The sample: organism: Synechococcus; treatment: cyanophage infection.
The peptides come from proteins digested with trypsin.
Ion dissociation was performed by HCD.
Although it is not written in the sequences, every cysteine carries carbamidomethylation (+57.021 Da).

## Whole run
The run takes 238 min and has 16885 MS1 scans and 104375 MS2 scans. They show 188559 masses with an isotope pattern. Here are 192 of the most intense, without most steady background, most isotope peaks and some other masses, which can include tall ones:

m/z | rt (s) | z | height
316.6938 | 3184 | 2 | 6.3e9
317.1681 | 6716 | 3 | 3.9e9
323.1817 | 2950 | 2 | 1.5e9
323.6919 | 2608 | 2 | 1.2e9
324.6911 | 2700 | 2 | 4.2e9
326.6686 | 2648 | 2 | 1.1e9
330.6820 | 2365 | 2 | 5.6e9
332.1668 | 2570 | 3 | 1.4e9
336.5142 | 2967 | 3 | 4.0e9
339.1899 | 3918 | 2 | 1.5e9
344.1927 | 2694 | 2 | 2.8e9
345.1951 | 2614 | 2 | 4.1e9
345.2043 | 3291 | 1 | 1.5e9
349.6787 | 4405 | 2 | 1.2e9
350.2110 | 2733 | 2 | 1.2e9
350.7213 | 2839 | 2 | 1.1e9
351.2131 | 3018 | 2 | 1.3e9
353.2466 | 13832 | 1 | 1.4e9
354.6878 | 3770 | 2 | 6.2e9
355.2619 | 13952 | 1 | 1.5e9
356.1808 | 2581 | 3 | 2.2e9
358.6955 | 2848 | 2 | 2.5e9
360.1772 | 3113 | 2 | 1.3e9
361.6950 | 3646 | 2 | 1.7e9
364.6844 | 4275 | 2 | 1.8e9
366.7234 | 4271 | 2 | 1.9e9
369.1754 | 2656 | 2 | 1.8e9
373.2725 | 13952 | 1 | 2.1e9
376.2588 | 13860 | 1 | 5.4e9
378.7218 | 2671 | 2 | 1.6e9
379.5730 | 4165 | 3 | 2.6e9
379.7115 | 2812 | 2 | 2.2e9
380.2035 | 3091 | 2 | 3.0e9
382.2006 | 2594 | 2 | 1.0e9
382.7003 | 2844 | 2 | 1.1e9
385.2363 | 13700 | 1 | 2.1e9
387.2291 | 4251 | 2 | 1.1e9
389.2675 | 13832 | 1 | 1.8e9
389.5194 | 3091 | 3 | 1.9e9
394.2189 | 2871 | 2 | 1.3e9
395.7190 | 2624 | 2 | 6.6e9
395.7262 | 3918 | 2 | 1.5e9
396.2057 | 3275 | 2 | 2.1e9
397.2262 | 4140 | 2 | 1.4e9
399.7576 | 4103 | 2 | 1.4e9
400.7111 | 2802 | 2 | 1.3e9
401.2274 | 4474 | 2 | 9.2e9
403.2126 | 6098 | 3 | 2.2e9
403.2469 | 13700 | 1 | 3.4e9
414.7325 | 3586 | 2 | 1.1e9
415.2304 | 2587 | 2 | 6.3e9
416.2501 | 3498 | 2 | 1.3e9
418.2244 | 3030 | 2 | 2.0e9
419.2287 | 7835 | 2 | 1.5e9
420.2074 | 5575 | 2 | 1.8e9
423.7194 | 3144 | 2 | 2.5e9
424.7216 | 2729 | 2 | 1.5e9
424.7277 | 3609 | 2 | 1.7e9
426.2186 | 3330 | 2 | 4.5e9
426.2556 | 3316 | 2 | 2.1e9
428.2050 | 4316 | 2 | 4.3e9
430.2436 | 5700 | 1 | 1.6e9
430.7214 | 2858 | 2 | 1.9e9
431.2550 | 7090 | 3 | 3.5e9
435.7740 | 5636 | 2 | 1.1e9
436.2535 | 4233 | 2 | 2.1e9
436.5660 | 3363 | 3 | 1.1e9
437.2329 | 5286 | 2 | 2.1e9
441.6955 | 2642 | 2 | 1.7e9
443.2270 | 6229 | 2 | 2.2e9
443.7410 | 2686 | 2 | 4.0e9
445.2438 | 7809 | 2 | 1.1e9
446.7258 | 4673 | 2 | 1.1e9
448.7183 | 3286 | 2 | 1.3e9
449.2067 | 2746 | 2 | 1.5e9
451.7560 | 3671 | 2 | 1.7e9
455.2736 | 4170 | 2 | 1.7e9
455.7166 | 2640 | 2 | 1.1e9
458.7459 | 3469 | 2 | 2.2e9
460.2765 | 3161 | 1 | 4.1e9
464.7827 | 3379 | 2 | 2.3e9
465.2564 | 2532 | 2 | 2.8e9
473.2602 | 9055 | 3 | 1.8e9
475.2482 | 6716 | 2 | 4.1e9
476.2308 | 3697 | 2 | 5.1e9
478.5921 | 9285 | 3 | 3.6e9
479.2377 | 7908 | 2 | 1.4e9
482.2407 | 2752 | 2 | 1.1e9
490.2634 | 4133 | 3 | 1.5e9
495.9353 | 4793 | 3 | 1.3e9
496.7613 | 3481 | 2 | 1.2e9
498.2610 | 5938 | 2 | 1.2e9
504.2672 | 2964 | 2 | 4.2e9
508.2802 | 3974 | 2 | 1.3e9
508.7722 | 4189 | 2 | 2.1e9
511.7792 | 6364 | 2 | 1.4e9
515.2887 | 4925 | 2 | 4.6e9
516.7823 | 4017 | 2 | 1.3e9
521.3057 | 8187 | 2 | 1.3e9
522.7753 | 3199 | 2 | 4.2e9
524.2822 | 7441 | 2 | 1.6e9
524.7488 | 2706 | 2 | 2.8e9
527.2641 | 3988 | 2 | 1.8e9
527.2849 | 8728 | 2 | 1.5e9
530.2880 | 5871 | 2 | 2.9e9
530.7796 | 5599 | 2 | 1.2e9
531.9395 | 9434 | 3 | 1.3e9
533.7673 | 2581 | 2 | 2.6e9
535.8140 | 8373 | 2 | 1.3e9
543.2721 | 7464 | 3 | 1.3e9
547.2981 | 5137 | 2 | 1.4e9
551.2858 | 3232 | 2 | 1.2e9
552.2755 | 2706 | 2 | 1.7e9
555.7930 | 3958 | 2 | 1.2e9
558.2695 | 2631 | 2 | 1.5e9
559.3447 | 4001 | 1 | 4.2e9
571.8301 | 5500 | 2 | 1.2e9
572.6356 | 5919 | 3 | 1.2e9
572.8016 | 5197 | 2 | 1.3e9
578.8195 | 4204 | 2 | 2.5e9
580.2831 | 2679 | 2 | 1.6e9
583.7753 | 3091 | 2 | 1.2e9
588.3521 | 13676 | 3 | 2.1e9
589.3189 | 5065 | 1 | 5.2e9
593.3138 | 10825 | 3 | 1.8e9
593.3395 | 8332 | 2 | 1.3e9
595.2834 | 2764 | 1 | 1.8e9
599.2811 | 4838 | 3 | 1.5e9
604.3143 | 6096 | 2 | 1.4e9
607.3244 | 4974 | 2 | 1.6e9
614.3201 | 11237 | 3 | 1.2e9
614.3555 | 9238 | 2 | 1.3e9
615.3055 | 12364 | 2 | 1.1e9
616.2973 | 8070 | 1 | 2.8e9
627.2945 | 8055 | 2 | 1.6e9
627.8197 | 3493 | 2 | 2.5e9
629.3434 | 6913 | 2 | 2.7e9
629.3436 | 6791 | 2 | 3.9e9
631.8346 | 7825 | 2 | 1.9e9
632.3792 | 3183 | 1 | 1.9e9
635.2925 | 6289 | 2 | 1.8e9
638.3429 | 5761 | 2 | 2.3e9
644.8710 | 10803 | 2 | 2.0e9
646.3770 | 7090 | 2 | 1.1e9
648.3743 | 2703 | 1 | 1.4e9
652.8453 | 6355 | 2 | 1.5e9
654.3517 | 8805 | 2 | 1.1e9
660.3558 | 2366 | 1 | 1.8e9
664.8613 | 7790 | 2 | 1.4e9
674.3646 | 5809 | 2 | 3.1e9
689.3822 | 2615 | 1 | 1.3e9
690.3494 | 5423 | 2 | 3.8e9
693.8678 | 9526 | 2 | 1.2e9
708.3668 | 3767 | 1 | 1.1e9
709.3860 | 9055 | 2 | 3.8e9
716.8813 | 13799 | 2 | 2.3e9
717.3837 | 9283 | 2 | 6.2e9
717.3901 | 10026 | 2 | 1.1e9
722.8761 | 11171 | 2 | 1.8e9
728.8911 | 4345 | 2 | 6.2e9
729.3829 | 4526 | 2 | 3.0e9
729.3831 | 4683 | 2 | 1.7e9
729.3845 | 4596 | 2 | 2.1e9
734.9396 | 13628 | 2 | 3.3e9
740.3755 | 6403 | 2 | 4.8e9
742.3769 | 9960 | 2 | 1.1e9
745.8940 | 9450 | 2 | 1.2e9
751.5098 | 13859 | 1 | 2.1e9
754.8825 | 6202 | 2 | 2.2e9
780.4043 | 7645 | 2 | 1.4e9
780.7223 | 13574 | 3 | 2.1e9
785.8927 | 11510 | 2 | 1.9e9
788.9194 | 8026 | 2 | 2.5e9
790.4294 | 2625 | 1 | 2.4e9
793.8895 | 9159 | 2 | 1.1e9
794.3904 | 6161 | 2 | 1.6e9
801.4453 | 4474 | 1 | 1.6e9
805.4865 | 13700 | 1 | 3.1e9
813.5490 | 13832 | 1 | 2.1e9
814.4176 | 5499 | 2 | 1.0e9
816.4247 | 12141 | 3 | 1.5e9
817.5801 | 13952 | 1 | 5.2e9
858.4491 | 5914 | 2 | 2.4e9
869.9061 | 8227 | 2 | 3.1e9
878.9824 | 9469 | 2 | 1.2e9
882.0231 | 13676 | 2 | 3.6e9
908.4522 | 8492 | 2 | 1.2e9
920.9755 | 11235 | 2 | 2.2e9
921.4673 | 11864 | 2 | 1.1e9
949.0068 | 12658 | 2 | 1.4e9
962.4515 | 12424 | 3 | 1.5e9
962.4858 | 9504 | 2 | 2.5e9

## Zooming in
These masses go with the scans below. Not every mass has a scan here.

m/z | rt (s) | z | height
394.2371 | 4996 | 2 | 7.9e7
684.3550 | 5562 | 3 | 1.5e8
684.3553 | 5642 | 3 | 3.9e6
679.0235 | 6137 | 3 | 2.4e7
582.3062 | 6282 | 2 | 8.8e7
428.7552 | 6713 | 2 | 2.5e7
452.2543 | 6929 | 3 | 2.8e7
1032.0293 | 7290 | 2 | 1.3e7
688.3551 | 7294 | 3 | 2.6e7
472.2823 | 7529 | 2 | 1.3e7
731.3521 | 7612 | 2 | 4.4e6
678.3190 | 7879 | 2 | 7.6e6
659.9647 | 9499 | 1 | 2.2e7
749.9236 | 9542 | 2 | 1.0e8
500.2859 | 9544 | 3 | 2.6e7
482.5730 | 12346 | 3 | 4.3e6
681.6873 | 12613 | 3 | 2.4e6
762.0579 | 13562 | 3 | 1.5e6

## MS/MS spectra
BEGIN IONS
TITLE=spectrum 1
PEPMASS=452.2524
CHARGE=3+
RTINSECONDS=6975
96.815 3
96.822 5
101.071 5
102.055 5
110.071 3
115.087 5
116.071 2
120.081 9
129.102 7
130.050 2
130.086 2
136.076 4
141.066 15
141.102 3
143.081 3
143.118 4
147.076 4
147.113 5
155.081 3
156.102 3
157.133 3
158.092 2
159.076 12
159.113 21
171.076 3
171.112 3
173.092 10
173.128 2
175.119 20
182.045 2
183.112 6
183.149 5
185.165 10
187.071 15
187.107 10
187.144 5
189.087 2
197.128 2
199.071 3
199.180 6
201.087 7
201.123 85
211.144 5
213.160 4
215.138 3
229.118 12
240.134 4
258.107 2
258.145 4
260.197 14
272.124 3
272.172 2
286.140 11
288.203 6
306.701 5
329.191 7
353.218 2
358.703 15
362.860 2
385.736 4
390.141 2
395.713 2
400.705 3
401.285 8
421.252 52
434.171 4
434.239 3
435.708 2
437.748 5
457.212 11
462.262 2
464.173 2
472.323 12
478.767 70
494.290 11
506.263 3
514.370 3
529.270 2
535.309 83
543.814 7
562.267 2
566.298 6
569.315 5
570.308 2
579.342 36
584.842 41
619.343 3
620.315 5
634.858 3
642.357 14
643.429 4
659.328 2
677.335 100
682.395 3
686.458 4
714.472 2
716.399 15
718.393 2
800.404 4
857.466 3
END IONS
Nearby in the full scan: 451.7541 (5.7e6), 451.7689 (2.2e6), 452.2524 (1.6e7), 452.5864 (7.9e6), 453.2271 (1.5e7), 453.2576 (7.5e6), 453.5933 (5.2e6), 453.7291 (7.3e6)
Proposed peptide: ADVLDAALTRPGR (near certain, 99%)
Identified fragments:
158.09	y1-NH3
159.08	a2
175.12	y1
187.07	b2
258.11	internal DAA
258.15	a3
286.14	b3
329.19	y3
385.74	y7²⁺
421.25	y8²⁺
478.77	y9²⁺
535.31	y10²⁺
569.32	y5-NH3
584.84	y11²⁺
642.36	y12²⁺
682.40	y6-NH3

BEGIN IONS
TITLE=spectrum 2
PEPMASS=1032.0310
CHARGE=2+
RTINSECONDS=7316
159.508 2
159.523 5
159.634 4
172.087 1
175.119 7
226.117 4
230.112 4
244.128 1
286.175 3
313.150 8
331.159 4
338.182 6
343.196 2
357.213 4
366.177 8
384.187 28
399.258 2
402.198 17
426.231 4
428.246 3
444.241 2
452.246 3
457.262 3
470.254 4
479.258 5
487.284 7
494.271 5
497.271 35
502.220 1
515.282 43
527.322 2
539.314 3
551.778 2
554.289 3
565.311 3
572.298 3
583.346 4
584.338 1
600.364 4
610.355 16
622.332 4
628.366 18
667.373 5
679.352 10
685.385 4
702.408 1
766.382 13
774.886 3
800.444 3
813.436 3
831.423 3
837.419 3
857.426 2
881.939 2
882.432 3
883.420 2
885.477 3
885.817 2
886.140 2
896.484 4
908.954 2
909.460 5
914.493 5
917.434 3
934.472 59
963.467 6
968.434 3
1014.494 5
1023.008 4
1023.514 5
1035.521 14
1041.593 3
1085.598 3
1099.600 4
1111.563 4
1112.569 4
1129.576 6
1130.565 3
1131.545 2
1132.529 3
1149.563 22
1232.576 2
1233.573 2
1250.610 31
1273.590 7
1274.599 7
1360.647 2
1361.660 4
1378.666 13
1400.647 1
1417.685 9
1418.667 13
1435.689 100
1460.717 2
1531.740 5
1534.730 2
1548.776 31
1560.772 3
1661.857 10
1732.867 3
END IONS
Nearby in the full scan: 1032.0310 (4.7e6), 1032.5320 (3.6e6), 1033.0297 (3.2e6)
Proposed peptide: SAATALIGQTNTPASGGAK[Formyl]YR (very likely, 90%)
Identified fragments:
175.12	y1
226.12	internal AAT-H2O
230.11	b3
244.13	internal AAT
286.18	internal TAL
313.15	b4-H2O
331.16	b4
338.18	y2
357.21	internal ATAL
384.19	b5-H2O
399.26	internal TALI
402.20	b5
487.28	a6
494.27	y3
497.27	b6-H2O
515.28	b6
565.31	y4
610.36	b7-H2O
622.33	y5
628.37	b7
667.37	b8-H2O
679.35	y6
685.39	b8
766.38	y7
774.89	y15²⁺
837.42	y8
896.48	b10-H2O
908.95	y18-NH3²⁺
914.49	b10
934.47	y9
1023.51	precursor-NH3²⁺
1035.52	y10
1111.56	b12-H2O
1112.57	b12-H2O+i
1129.58	b12
1131.55	y11-H2O
1132.53	y11-NH3
1149.56	y11
1233.57	y12-NH3
1250.61	y12
1360.65	y13-H2O
1378.67	y13
1417.69	y14-H2O
1418.67	y14-NH3
1435.69	y14
1531.74	y15-NH3
1548.78	y15
1661.86	y16

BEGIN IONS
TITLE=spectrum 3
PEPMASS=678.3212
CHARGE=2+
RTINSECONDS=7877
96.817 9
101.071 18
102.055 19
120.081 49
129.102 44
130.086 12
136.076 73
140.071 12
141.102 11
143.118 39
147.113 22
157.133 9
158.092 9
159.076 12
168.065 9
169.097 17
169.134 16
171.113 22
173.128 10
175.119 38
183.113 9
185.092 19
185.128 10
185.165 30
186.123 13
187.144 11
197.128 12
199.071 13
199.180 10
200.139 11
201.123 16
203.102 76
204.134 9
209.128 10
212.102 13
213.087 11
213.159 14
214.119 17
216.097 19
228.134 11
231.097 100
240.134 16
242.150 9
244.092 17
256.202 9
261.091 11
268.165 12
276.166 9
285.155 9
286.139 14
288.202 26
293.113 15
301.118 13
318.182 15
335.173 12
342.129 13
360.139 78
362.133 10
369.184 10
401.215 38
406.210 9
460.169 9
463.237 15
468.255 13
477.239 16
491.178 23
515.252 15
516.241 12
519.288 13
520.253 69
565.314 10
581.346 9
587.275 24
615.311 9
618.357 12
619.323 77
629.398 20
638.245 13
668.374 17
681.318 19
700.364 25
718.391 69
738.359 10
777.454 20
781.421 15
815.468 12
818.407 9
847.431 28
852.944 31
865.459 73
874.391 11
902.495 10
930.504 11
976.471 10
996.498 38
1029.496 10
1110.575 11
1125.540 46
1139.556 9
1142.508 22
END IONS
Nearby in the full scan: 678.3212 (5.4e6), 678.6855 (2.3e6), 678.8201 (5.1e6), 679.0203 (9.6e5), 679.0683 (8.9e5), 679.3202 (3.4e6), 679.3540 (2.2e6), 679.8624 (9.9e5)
Proposed peptide: no confident match

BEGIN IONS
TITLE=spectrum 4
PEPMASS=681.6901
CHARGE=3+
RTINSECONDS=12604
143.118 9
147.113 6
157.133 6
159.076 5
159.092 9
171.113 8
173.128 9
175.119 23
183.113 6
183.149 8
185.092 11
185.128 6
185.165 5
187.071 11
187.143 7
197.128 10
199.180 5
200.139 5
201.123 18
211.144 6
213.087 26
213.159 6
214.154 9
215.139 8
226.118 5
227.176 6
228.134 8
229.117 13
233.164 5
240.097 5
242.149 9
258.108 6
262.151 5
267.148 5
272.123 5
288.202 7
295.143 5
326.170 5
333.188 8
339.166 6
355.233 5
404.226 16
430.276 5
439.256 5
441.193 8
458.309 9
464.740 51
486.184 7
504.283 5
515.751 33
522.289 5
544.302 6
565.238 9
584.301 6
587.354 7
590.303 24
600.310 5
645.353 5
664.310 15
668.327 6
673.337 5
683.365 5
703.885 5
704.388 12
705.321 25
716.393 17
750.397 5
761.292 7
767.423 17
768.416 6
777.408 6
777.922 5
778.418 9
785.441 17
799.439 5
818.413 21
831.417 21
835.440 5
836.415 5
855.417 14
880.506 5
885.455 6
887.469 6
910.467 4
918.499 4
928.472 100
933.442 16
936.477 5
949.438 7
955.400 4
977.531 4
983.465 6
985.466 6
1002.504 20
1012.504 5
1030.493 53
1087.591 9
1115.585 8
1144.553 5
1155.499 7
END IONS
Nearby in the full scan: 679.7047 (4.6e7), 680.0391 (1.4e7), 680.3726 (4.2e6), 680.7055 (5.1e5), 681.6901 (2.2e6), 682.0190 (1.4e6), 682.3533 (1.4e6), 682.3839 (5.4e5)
Proposed peptide: QLLTTLDLNPDLDWAASR via the M+1 peak (near certain, 98%)
Identified fragments:
159.09	imm W
175.12	y1
214.15	a2
242.15	b2
262.15	y2
326.17	internal PDL
333.19	y3
355.23	b3
404.23	y4
439.26	b4-NH3
515.75	y9²⁺
590.30	y5
767.42	b7-H2O
768.42	b7-NH3
785.44	b7
818.41	y7
880.51	b8-H2O
933.44	y8
1030.49	y9

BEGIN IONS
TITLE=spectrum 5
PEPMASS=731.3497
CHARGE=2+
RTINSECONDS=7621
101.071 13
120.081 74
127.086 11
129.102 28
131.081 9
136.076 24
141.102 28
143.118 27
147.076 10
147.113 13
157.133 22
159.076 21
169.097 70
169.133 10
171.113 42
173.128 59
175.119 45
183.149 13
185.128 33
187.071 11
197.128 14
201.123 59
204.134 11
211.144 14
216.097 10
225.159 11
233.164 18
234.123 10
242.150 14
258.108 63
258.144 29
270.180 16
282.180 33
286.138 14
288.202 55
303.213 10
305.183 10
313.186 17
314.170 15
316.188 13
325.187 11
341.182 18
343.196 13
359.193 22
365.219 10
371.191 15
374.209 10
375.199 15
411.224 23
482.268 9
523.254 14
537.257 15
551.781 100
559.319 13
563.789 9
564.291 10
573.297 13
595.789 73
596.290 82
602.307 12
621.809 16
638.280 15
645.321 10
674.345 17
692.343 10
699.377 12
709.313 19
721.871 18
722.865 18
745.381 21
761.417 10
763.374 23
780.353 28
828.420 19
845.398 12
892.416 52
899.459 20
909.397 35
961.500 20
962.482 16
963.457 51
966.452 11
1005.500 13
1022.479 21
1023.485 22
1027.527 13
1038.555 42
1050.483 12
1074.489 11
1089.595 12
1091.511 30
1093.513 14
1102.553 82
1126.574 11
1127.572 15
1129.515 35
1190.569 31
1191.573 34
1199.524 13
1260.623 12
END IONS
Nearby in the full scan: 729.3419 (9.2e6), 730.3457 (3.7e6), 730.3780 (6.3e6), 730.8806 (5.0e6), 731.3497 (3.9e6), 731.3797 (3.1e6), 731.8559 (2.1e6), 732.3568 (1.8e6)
Proposed peptide: ADALQAM[Oxidation]ADALAER (very likely, 90%)
Identified fragments:
101.07	imm Q
159.08	a2
175.12	y1
187.07	b2
258.11	b3
343.20	a4
371.19	b4
375.20	y3
537.26	y10-H2O²⁺
559.32	y5
674.35	y6
745.38	y7
828.42	y8-CH4SO
892.42	y8
899.46	y9-CH4SO
963.46	y9
1074.49	y10-NH3
1091.51	y10

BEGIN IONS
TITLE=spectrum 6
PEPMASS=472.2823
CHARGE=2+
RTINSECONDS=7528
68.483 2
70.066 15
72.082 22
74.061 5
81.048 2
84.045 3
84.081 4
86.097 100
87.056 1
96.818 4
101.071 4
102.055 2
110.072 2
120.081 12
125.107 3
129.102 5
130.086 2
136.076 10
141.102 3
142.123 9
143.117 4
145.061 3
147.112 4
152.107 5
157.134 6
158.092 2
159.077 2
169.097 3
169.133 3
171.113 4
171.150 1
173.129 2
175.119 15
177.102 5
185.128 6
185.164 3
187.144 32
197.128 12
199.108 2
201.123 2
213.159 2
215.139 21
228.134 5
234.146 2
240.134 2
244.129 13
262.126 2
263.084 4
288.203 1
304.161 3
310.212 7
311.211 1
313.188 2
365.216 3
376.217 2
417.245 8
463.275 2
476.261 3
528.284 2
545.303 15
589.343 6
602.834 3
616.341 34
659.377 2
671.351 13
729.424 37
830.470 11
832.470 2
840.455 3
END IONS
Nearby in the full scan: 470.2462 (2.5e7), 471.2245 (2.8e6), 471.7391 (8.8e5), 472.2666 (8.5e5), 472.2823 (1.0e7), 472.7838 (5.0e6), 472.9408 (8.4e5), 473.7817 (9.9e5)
Proposed peptide: LTLAQLER (near certain, 99%)
Identified fragments:
74.06	imm T
84.05	imm E-H2O
86.10	imm L/I
101.07	imm Q
102.06	imm E
157.13	internal LA-CO
158.09	y1-NH3
175.12	y1
185.13	internal LA
187.14	a2
197.13	b2-H2O
215.14	b2
304.16	y2
310.21	b3-H2O
313.19	internal LAQ
365.22	y6²⁺
417.25	y3
463.28	precursor-H2O²⁺
545.30	y4
616.34	y5
729.42	y6
830.47	y7

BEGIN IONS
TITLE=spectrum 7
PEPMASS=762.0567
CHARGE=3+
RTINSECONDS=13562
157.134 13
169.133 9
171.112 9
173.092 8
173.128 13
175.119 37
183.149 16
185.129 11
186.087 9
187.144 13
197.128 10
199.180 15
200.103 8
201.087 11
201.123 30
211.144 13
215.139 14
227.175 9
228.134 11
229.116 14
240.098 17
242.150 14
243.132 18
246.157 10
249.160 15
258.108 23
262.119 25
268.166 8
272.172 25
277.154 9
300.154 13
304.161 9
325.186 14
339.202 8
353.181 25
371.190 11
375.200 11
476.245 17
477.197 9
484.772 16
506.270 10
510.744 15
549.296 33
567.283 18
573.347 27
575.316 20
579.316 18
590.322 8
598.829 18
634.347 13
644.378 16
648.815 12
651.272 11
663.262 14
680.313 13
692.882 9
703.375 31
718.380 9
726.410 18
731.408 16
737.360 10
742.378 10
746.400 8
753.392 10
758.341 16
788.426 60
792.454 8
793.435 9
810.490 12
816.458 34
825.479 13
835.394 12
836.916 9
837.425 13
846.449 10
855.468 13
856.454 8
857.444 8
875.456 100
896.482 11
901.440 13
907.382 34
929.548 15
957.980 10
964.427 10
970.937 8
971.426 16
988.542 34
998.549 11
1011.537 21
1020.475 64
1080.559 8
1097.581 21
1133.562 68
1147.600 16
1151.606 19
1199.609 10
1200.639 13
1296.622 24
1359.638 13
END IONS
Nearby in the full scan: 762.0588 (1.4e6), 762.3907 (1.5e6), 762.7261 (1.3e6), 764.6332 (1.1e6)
Proposed peptide: [Gln->pyro-Glu]-QTHPDTPFILYISGSAGVLER (near certain, 99%)
Identified fragments:
175.12	y1
228.13	internal AGV
304.16	y2
510.74	b9²⁺
567.28	b10²⁺
644.38	y6
648.82	b11²⁺
731.41	y7
788.43	y8
857.44	y9-H2O
875.46	y9
907.38	b8
988.54	y10
1020.48	b9
1133.56	b10
1151.61	y11
1296.62	b11

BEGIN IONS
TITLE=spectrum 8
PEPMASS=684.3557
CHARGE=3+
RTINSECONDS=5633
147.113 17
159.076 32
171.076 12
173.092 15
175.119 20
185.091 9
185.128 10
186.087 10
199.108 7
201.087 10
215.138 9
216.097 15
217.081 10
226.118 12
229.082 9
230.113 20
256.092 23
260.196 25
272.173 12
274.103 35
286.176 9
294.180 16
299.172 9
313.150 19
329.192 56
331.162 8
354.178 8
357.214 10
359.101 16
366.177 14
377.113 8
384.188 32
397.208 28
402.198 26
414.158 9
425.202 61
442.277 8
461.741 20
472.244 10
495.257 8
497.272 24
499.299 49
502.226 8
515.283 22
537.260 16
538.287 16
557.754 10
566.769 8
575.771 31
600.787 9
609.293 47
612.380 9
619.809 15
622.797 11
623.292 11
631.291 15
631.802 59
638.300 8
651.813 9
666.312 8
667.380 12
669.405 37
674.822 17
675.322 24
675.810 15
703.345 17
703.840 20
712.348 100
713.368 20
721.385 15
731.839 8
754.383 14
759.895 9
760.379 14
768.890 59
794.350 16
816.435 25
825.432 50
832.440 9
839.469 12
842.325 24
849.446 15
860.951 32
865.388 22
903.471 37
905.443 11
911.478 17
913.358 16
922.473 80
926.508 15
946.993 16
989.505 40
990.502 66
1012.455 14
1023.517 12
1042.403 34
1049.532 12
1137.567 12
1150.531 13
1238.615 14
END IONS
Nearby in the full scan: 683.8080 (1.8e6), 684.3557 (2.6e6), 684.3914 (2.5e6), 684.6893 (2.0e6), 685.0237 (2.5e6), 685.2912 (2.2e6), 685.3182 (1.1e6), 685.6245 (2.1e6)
Proposed peptide: no confident match

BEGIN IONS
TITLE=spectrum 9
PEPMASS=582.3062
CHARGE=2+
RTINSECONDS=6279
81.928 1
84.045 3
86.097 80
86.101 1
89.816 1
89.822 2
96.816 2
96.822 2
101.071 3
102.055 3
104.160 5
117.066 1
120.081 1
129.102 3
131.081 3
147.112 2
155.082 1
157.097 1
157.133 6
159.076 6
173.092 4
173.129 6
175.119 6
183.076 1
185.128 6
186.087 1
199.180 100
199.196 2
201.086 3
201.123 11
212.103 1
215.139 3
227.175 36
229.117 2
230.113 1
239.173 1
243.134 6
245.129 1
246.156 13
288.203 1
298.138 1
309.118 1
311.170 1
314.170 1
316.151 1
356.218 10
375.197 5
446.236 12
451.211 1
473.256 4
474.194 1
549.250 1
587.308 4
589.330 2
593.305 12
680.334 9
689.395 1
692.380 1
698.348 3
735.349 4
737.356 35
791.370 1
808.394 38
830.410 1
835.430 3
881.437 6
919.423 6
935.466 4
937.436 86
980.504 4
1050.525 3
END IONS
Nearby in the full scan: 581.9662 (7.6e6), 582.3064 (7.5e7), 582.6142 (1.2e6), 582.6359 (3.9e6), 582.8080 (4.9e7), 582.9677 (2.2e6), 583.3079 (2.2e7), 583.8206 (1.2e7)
Proposed peptide: LIEAGSFAEAR (near certain, 99%)
Identified fragments:
84.05	imm E-H2O
86.10	imm L/I
102.06	imm E
120.08	imm F
173.09	internal EA-CO
175.12	y1
183.08	internal EA-H2O
199.18	a2
201.09	internal EA
215.14	internal IE-CO
227.18	b2
243.13	internal IE
246.16	y2
314.17	internal IEA
356.22	b3
375.20	y3
446.24	y4
593.31	y5
680.33	y6
737.36	y7
791.37	y8-NH3
808.39	y8
919.42	y9-H2O
937.44	y9
1050.53	y10

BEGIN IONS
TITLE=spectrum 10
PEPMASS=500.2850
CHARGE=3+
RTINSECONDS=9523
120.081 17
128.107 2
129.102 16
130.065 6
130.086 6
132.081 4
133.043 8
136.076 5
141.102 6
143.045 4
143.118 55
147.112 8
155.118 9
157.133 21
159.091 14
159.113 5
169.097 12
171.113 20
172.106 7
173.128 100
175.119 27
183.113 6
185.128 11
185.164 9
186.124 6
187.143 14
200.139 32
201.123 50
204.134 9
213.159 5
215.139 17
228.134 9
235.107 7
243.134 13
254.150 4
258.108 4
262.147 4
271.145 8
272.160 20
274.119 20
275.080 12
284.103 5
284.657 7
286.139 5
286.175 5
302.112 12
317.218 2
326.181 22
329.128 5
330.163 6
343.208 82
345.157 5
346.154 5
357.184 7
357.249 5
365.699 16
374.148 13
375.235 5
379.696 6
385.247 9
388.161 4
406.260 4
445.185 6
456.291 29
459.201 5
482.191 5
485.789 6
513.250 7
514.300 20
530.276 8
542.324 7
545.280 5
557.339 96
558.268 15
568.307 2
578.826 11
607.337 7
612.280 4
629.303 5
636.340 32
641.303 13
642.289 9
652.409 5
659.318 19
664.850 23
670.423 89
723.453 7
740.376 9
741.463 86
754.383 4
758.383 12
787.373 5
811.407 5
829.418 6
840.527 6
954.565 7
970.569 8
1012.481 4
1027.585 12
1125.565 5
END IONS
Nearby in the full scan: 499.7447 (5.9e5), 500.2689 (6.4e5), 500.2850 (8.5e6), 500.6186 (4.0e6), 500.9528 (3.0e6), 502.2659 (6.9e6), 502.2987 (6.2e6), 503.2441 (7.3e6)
Proposed peptide: TVAICNVALTIPAR (near certain, 99%)
Identified fragments:
133.04	imm C(cam)
141.10	internal PA-CO
143.12	internal VA-CO
157.13	internal AI-CO
169.10	internal PA
171.11	internal VA
172.11	y3²⁺
173.13	a2
175.12	y1
183.11	b2-H2O
185.13	internal AI
187.14	internal LT-CO
201.12	b2
215.14	internal LT
254.15	b3-H2O
272.16	b3
275.08	internal CN
286.18	internal ALT
326.18	y3-NH3
343.21	y3
345.16	internal AIC
357.25	a4
374.15	internal CNV
385.25	b4
388.16	internal ICN
445.19	internal CNVA
456.29	y4
459.20	internal AICN
545.28	b5
557.34	y5
641.30	b6-H2O
642.29	b6-NH3
652.41	y6-H2O
659.32	b6
670.42	y6
723.45	y7-H2O
740.38	b7-H2O
741.46	y7
758.38	b7
811.41	b8-H2O
829.42	b8
840.53	y8
954.57	y9

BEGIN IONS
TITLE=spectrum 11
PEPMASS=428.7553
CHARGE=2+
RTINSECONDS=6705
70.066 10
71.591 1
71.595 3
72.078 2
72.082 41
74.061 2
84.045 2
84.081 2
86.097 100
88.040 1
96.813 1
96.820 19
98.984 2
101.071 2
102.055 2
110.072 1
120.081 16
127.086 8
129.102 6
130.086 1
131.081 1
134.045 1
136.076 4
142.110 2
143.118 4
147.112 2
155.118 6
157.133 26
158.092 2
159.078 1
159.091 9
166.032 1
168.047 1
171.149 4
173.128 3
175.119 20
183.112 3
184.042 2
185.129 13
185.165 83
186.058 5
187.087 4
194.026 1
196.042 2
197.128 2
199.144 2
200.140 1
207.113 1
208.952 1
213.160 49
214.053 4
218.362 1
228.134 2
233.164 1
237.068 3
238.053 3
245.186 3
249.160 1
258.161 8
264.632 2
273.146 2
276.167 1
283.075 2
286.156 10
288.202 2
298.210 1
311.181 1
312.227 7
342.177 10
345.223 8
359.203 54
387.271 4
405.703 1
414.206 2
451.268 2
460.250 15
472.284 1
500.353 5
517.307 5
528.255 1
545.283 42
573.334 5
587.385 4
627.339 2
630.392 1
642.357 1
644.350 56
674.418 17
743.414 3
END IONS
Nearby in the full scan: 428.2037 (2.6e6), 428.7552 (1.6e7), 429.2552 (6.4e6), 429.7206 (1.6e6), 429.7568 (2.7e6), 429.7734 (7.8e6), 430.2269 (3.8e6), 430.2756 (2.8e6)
Proposed peptide: LVVWPSR (near certain, 98%)
Identified fragments:
70.07	imm P
72.08	imm V
86.10	imm L/I
158.09	y1-NH3
159.09	imm W
171.15	internal VV-CO
175.12	y1
185.17	a2
199.14	internal VV
213.16	b2
258.16	internal VW-CO
264.63	y4-NH3²⁺
273.15	y4²⁺
286.16	internal VW
312.23	b3
342.18	y3-NH3
359.20	y3
528.26	y4-NH3
545.28	y4
644.35	y5
743.41	y6

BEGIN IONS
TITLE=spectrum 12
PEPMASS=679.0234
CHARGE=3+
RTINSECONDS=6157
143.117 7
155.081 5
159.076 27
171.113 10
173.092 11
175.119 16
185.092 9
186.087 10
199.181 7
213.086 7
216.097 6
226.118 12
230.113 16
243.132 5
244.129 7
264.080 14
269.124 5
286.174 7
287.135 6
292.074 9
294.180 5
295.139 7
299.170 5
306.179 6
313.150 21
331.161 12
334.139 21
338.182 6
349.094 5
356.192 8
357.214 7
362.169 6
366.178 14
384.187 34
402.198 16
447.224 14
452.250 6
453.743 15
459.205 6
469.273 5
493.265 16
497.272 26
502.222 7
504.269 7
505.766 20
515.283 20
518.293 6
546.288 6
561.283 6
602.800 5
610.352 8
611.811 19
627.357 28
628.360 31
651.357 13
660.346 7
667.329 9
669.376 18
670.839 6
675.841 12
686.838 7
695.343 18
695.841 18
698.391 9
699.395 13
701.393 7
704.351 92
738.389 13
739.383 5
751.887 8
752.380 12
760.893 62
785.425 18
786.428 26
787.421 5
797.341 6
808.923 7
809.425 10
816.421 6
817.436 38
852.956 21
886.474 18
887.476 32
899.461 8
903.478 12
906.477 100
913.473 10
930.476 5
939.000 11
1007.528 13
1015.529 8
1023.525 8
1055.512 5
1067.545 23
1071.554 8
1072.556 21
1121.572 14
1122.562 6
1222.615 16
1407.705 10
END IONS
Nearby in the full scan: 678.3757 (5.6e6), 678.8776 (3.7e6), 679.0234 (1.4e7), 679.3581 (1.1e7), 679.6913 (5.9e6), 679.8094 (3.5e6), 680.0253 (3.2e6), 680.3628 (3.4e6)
Against scan 2, this peptide measures about 28.00 Da lighter. Recurring here: that scan's b3, b4, b5, b6, b7, y1 and y2. Moved by the same mass: that scan's y6 to 651.36, y7 to 738.39, y8 to 809.43, y9 to 906.48, y10 to 1007.53.
Proposed peptide: SAATALIGQTNTPASGGAKYR (near certain, 99%)
Identified fragments:
143.12	internal IG-CO
155.08	internal AT-H2O
159.08	b2
171.11	internal IG
173.09	internal AT
175.12	y1
186.09	internal GQ
216.10	internal TN
226.12	internal AAT-H2O
230.11	b3
244.13	internal AAT
269.12	internal GQT-H2O
286.17	internal TAL
287.14	internal GQT
299.17	internal IGQ
313.15	b4-H2O
331.16	b4
338.18	y2
357.21	internal ATAL
384.19	b5-H2O
402.20	b5
453.74	y9²⁺
497.27	b6-H2O
504.27	y10²⁺
515.28	b6
561.28	y11²⁺
602.80	y12-H2O²⁺
610.35	b7-H2O
611.81	y12²⁺
628.36	b7
651.36	y6
667.33	y13-NH3²⁺
675.84	y13²⁺
695.34	y14-H2O²⁺
695.84	y14-NH3²⁺
704.35	y14²⁺
738.39	y7
751.89	y15-H2O²⁺
752.38	y15-NH3²⁺
760.89	y15²⁺
808.92	y16-NH3²⁺
809.43	y8
817.44	y16²⁺
852.96	y17²⁺
903.48	y18²⁺
906.48	y9
930.48	y19-NH3²⁺
939.00	y19²⁺
1007.53	y10
1121.57	y11
1222.62	y12
1407.71	y14

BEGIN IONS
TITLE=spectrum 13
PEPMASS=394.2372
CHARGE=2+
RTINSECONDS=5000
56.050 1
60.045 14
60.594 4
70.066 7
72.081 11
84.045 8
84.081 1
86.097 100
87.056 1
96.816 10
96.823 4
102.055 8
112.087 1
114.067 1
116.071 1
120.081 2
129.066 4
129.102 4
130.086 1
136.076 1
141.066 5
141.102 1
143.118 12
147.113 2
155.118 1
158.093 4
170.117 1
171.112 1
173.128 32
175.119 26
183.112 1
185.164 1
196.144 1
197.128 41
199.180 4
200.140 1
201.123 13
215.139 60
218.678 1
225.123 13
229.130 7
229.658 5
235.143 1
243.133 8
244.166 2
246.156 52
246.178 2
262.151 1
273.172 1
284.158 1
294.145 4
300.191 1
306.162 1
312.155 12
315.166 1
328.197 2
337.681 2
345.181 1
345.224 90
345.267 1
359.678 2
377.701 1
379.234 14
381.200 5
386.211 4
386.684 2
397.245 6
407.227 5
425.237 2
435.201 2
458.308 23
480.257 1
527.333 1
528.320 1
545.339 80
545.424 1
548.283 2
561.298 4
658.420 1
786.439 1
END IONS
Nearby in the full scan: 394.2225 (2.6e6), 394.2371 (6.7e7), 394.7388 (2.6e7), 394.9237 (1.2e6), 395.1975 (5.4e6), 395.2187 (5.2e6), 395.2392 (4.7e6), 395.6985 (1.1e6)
Proposed peptide: ELSLVAR (near certain, 99%)
Identified fragments:
60.05	imm S
72.08	imm V
84.05	imm E-H2O
86.10	imm L/I
102.06	a1
112.09	imm R-NH3
143.12	internal VA-CO
158.09	y1-NH3
171.11	internal VA
173.13	internal LS-CO
175.12	y1
183.11	internal LS-H2O
201.12	internal LS
215.14	a2
225.12	b2-H2O
229.13	y2-NH3
229.66	y4²⁺
243.13	b2
246.16	y2
273.17	y5²⁺
300.19	internal SLV
312.16	b3-H2O
328.20	y3-NH3
345.22	y3
425.24	b4-H2O
458.31	y4
527.33	y5-H2O
545.34	y5
658.42	y6

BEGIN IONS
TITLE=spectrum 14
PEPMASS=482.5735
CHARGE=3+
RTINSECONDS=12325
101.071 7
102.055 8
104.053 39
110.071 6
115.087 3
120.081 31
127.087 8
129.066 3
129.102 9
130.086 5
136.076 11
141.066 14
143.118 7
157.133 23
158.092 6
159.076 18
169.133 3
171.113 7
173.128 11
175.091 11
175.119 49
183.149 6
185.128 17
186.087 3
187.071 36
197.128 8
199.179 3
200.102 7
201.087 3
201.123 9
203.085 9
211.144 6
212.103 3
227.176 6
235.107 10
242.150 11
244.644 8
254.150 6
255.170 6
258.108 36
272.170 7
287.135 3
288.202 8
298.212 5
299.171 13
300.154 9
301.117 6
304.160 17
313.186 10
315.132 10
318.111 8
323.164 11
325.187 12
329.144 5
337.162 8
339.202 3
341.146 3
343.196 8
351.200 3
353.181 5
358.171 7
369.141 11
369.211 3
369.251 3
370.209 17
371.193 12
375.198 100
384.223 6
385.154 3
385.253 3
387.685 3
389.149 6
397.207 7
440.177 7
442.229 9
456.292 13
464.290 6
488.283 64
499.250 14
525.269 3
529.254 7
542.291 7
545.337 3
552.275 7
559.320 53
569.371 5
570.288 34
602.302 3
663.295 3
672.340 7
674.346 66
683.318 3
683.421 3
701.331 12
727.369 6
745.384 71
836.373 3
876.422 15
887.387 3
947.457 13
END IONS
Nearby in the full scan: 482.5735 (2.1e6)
Compared with scan 5, this peptide measures about 15.99 Da lighter. The peaks in common include that scan's b2, b3, b4, y1, y3, y5, y6 and y7. Shifted by that mass: scan 5's y8 to 876.42, y9 to 947.46.
Proposed peptide: ADALQAMADALAER (near certain, 99%)
Identified fragments:
101.07	imm Q
102.06	imm E
104.05	imm M
157.13	internal AL-CO
158.09	y1-NH3
159.08	a2
175.09	internal AM-CO
175.12	y1
185.13	internal AL
187.07	b2
200.10	internal QA
201.09	internal AE
203.09	internal AM
242.15	internal LQ
244.64	y4²⁺
258.11	b3
287.14	y2-NH3
300.15	internal DAL
304.16	y2
313.19	internal ALQ
318.11	internal MAD
343.20	a4
353.18	b4-H2O
358.17	y3-NH3
371.19	b4
375.20	y3
384.22	internal ALQA
389.15	internal AMAD
488.28	y4
499.25	b5
529.25	y10-H2O²⁺
542.29	y5-NH3
552.28	b6-H2O
559.32	y5
570.29	b6
674.35	y6
683.32	b7-H2O
701.33	b7
727.37	y7-H2O
745.38	y7
876.42	y8
887.39	b9
947.46	y9

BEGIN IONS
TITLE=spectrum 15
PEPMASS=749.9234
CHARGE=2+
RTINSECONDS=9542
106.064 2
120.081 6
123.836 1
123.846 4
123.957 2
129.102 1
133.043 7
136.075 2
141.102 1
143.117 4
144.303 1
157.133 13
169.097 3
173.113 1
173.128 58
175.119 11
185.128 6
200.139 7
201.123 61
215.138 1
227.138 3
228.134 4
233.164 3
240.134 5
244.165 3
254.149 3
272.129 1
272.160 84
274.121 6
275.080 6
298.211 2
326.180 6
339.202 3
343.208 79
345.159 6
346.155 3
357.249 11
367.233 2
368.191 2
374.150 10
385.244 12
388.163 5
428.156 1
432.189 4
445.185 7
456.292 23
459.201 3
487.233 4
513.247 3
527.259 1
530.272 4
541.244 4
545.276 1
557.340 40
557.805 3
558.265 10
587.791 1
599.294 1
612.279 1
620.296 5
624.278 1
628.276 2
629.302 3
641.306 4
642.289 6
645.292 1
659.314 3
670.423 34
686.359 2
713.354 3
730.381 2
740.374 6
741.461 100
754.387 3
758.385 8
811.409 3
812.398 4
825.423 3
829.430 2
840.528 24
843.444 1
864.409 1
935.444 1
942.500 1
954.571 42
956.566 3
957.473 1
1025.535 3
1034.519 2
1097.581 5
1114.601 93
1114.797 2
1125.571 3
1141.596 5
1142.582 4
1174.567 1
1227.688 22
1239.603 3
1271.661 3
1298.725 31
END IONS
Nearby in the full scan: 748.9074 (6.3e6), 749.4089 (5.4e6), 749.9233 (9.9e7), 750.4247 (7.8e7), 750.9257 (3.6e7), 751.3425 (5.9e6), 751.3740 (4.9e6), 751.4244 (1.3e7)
Same neutral mass as scan 10, in a different charge state and at about the same time. Shared peaks include scan 10's y1, y3, y4, y5, y6, y7, y8 and y9.
Proposed peptide: TVAICNVALTIPAR (near certain, 99%)
Identified fragments:
133.04	imm C(cam)
141.10	internal PA-CO
157.13	internal AI-CO
169.10	internal PA
173.13	a2
175.12	y1
185.13	internal AI
201.12	b2
215.14	internal LT
244.17	a3
254.15	b3-H2O
272.16	b3
274.12	internal IC
275.08	internal CN
326.18	y3-NH3
343.21	y3
345.16	internal AIC
357.25	a4
367.23	b4-H2O
374.15	internal CNV
385.24	b4
388.16	internal ICN
445.19	internal CNVA
456.29	y4
459.20	internal AICN
487.23	internal ICNV
527.26	b5-H2O
545.28	b5
557.34	y5
557.81	y10²⁺
641.31	b6-H2O
642.29	b6-NH3
659.31	b6
670.42	y6
740.37	b7-H2O
741.46	y7
758.39	b7
811.41	b8-H2O
812.40	b8-NH3
829.43	b8
840.53	y8
942.50	b9
954.57	y9
1025.54	b10-H2O
1097.58	y10-NH3
1114.60	y10
1227.69	y11
1298.73	y12

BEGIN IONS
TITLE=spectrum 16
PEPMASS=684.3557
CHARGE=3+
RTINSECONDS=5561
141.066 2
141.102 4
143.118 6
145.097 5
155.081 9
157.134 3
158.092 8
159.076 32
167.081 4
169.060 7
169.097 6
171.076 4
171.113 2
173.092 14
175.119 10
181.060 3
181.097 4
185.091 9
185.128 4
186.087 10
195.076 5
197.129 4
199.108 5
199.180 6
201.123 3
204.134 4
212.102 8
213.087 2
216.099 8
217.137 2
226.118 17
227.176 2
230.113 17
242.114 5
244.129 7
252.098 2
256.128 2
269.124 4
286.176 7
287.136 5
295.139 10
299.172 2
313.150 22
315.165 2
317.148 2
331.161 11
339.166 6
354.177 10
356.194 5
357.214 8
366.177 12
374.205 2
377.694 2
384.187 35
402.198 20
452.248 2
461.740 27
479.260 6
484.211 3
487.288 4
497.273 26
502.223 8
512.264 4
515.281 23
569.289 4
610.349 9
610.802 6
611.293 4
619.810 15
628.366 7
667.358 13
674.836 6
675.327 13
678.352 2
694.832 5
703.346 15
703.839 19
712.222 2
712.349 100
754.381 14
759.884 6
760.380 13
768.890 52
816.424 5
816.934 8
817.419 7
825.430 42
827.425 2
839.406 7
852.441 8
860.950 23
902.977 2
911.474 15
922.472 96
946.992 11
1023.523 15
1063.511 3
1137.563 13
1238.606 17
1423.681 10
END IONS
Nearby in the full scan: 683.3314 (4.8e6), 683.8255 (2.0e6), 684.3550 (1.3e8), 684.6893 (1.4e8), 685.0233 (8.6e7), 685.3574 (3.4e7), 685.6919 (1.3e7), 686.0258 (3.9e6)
Proposed peptide: unidentified

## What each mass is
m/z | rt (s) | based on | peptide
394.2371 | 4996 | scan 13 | ELSLVAR
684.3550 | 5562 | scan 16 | unassigned
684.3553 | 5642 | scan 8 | unassigned
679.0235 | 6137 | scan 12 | SAATALIGQTNTPASGGAKYR
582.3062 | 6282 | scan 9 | LIEAGSFAEAR
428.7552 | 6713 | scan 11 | LVVWPSR
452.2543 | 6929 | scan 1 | ADVLDAALTRPGR
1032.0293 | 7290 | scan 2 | SAATALIGQTNTPASGGAK[Formyl]YR
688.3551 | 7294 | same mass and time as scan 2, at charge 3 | SAATALIGQTNTPASGGAK[Formyl]YR
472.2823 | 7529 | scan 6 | LTLAQLER
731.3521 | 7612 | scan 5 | ADALQAM[Oxidation]ADALAER
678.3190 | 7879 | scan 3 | unassigned
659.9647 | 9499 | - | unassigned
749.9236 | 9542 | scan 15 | TVAICNVALTIPAR
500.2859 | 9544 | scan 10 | TVAICNVALTIPAR
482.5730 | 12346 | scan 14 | ADALQAMADALAER
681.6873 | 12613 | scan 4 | QLLTTLDLNPDLDWAASR via the M+1 peak
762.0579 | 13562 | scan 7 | [Gln->pyro-Glu]-QTHPDTPFILYISGSAGVLER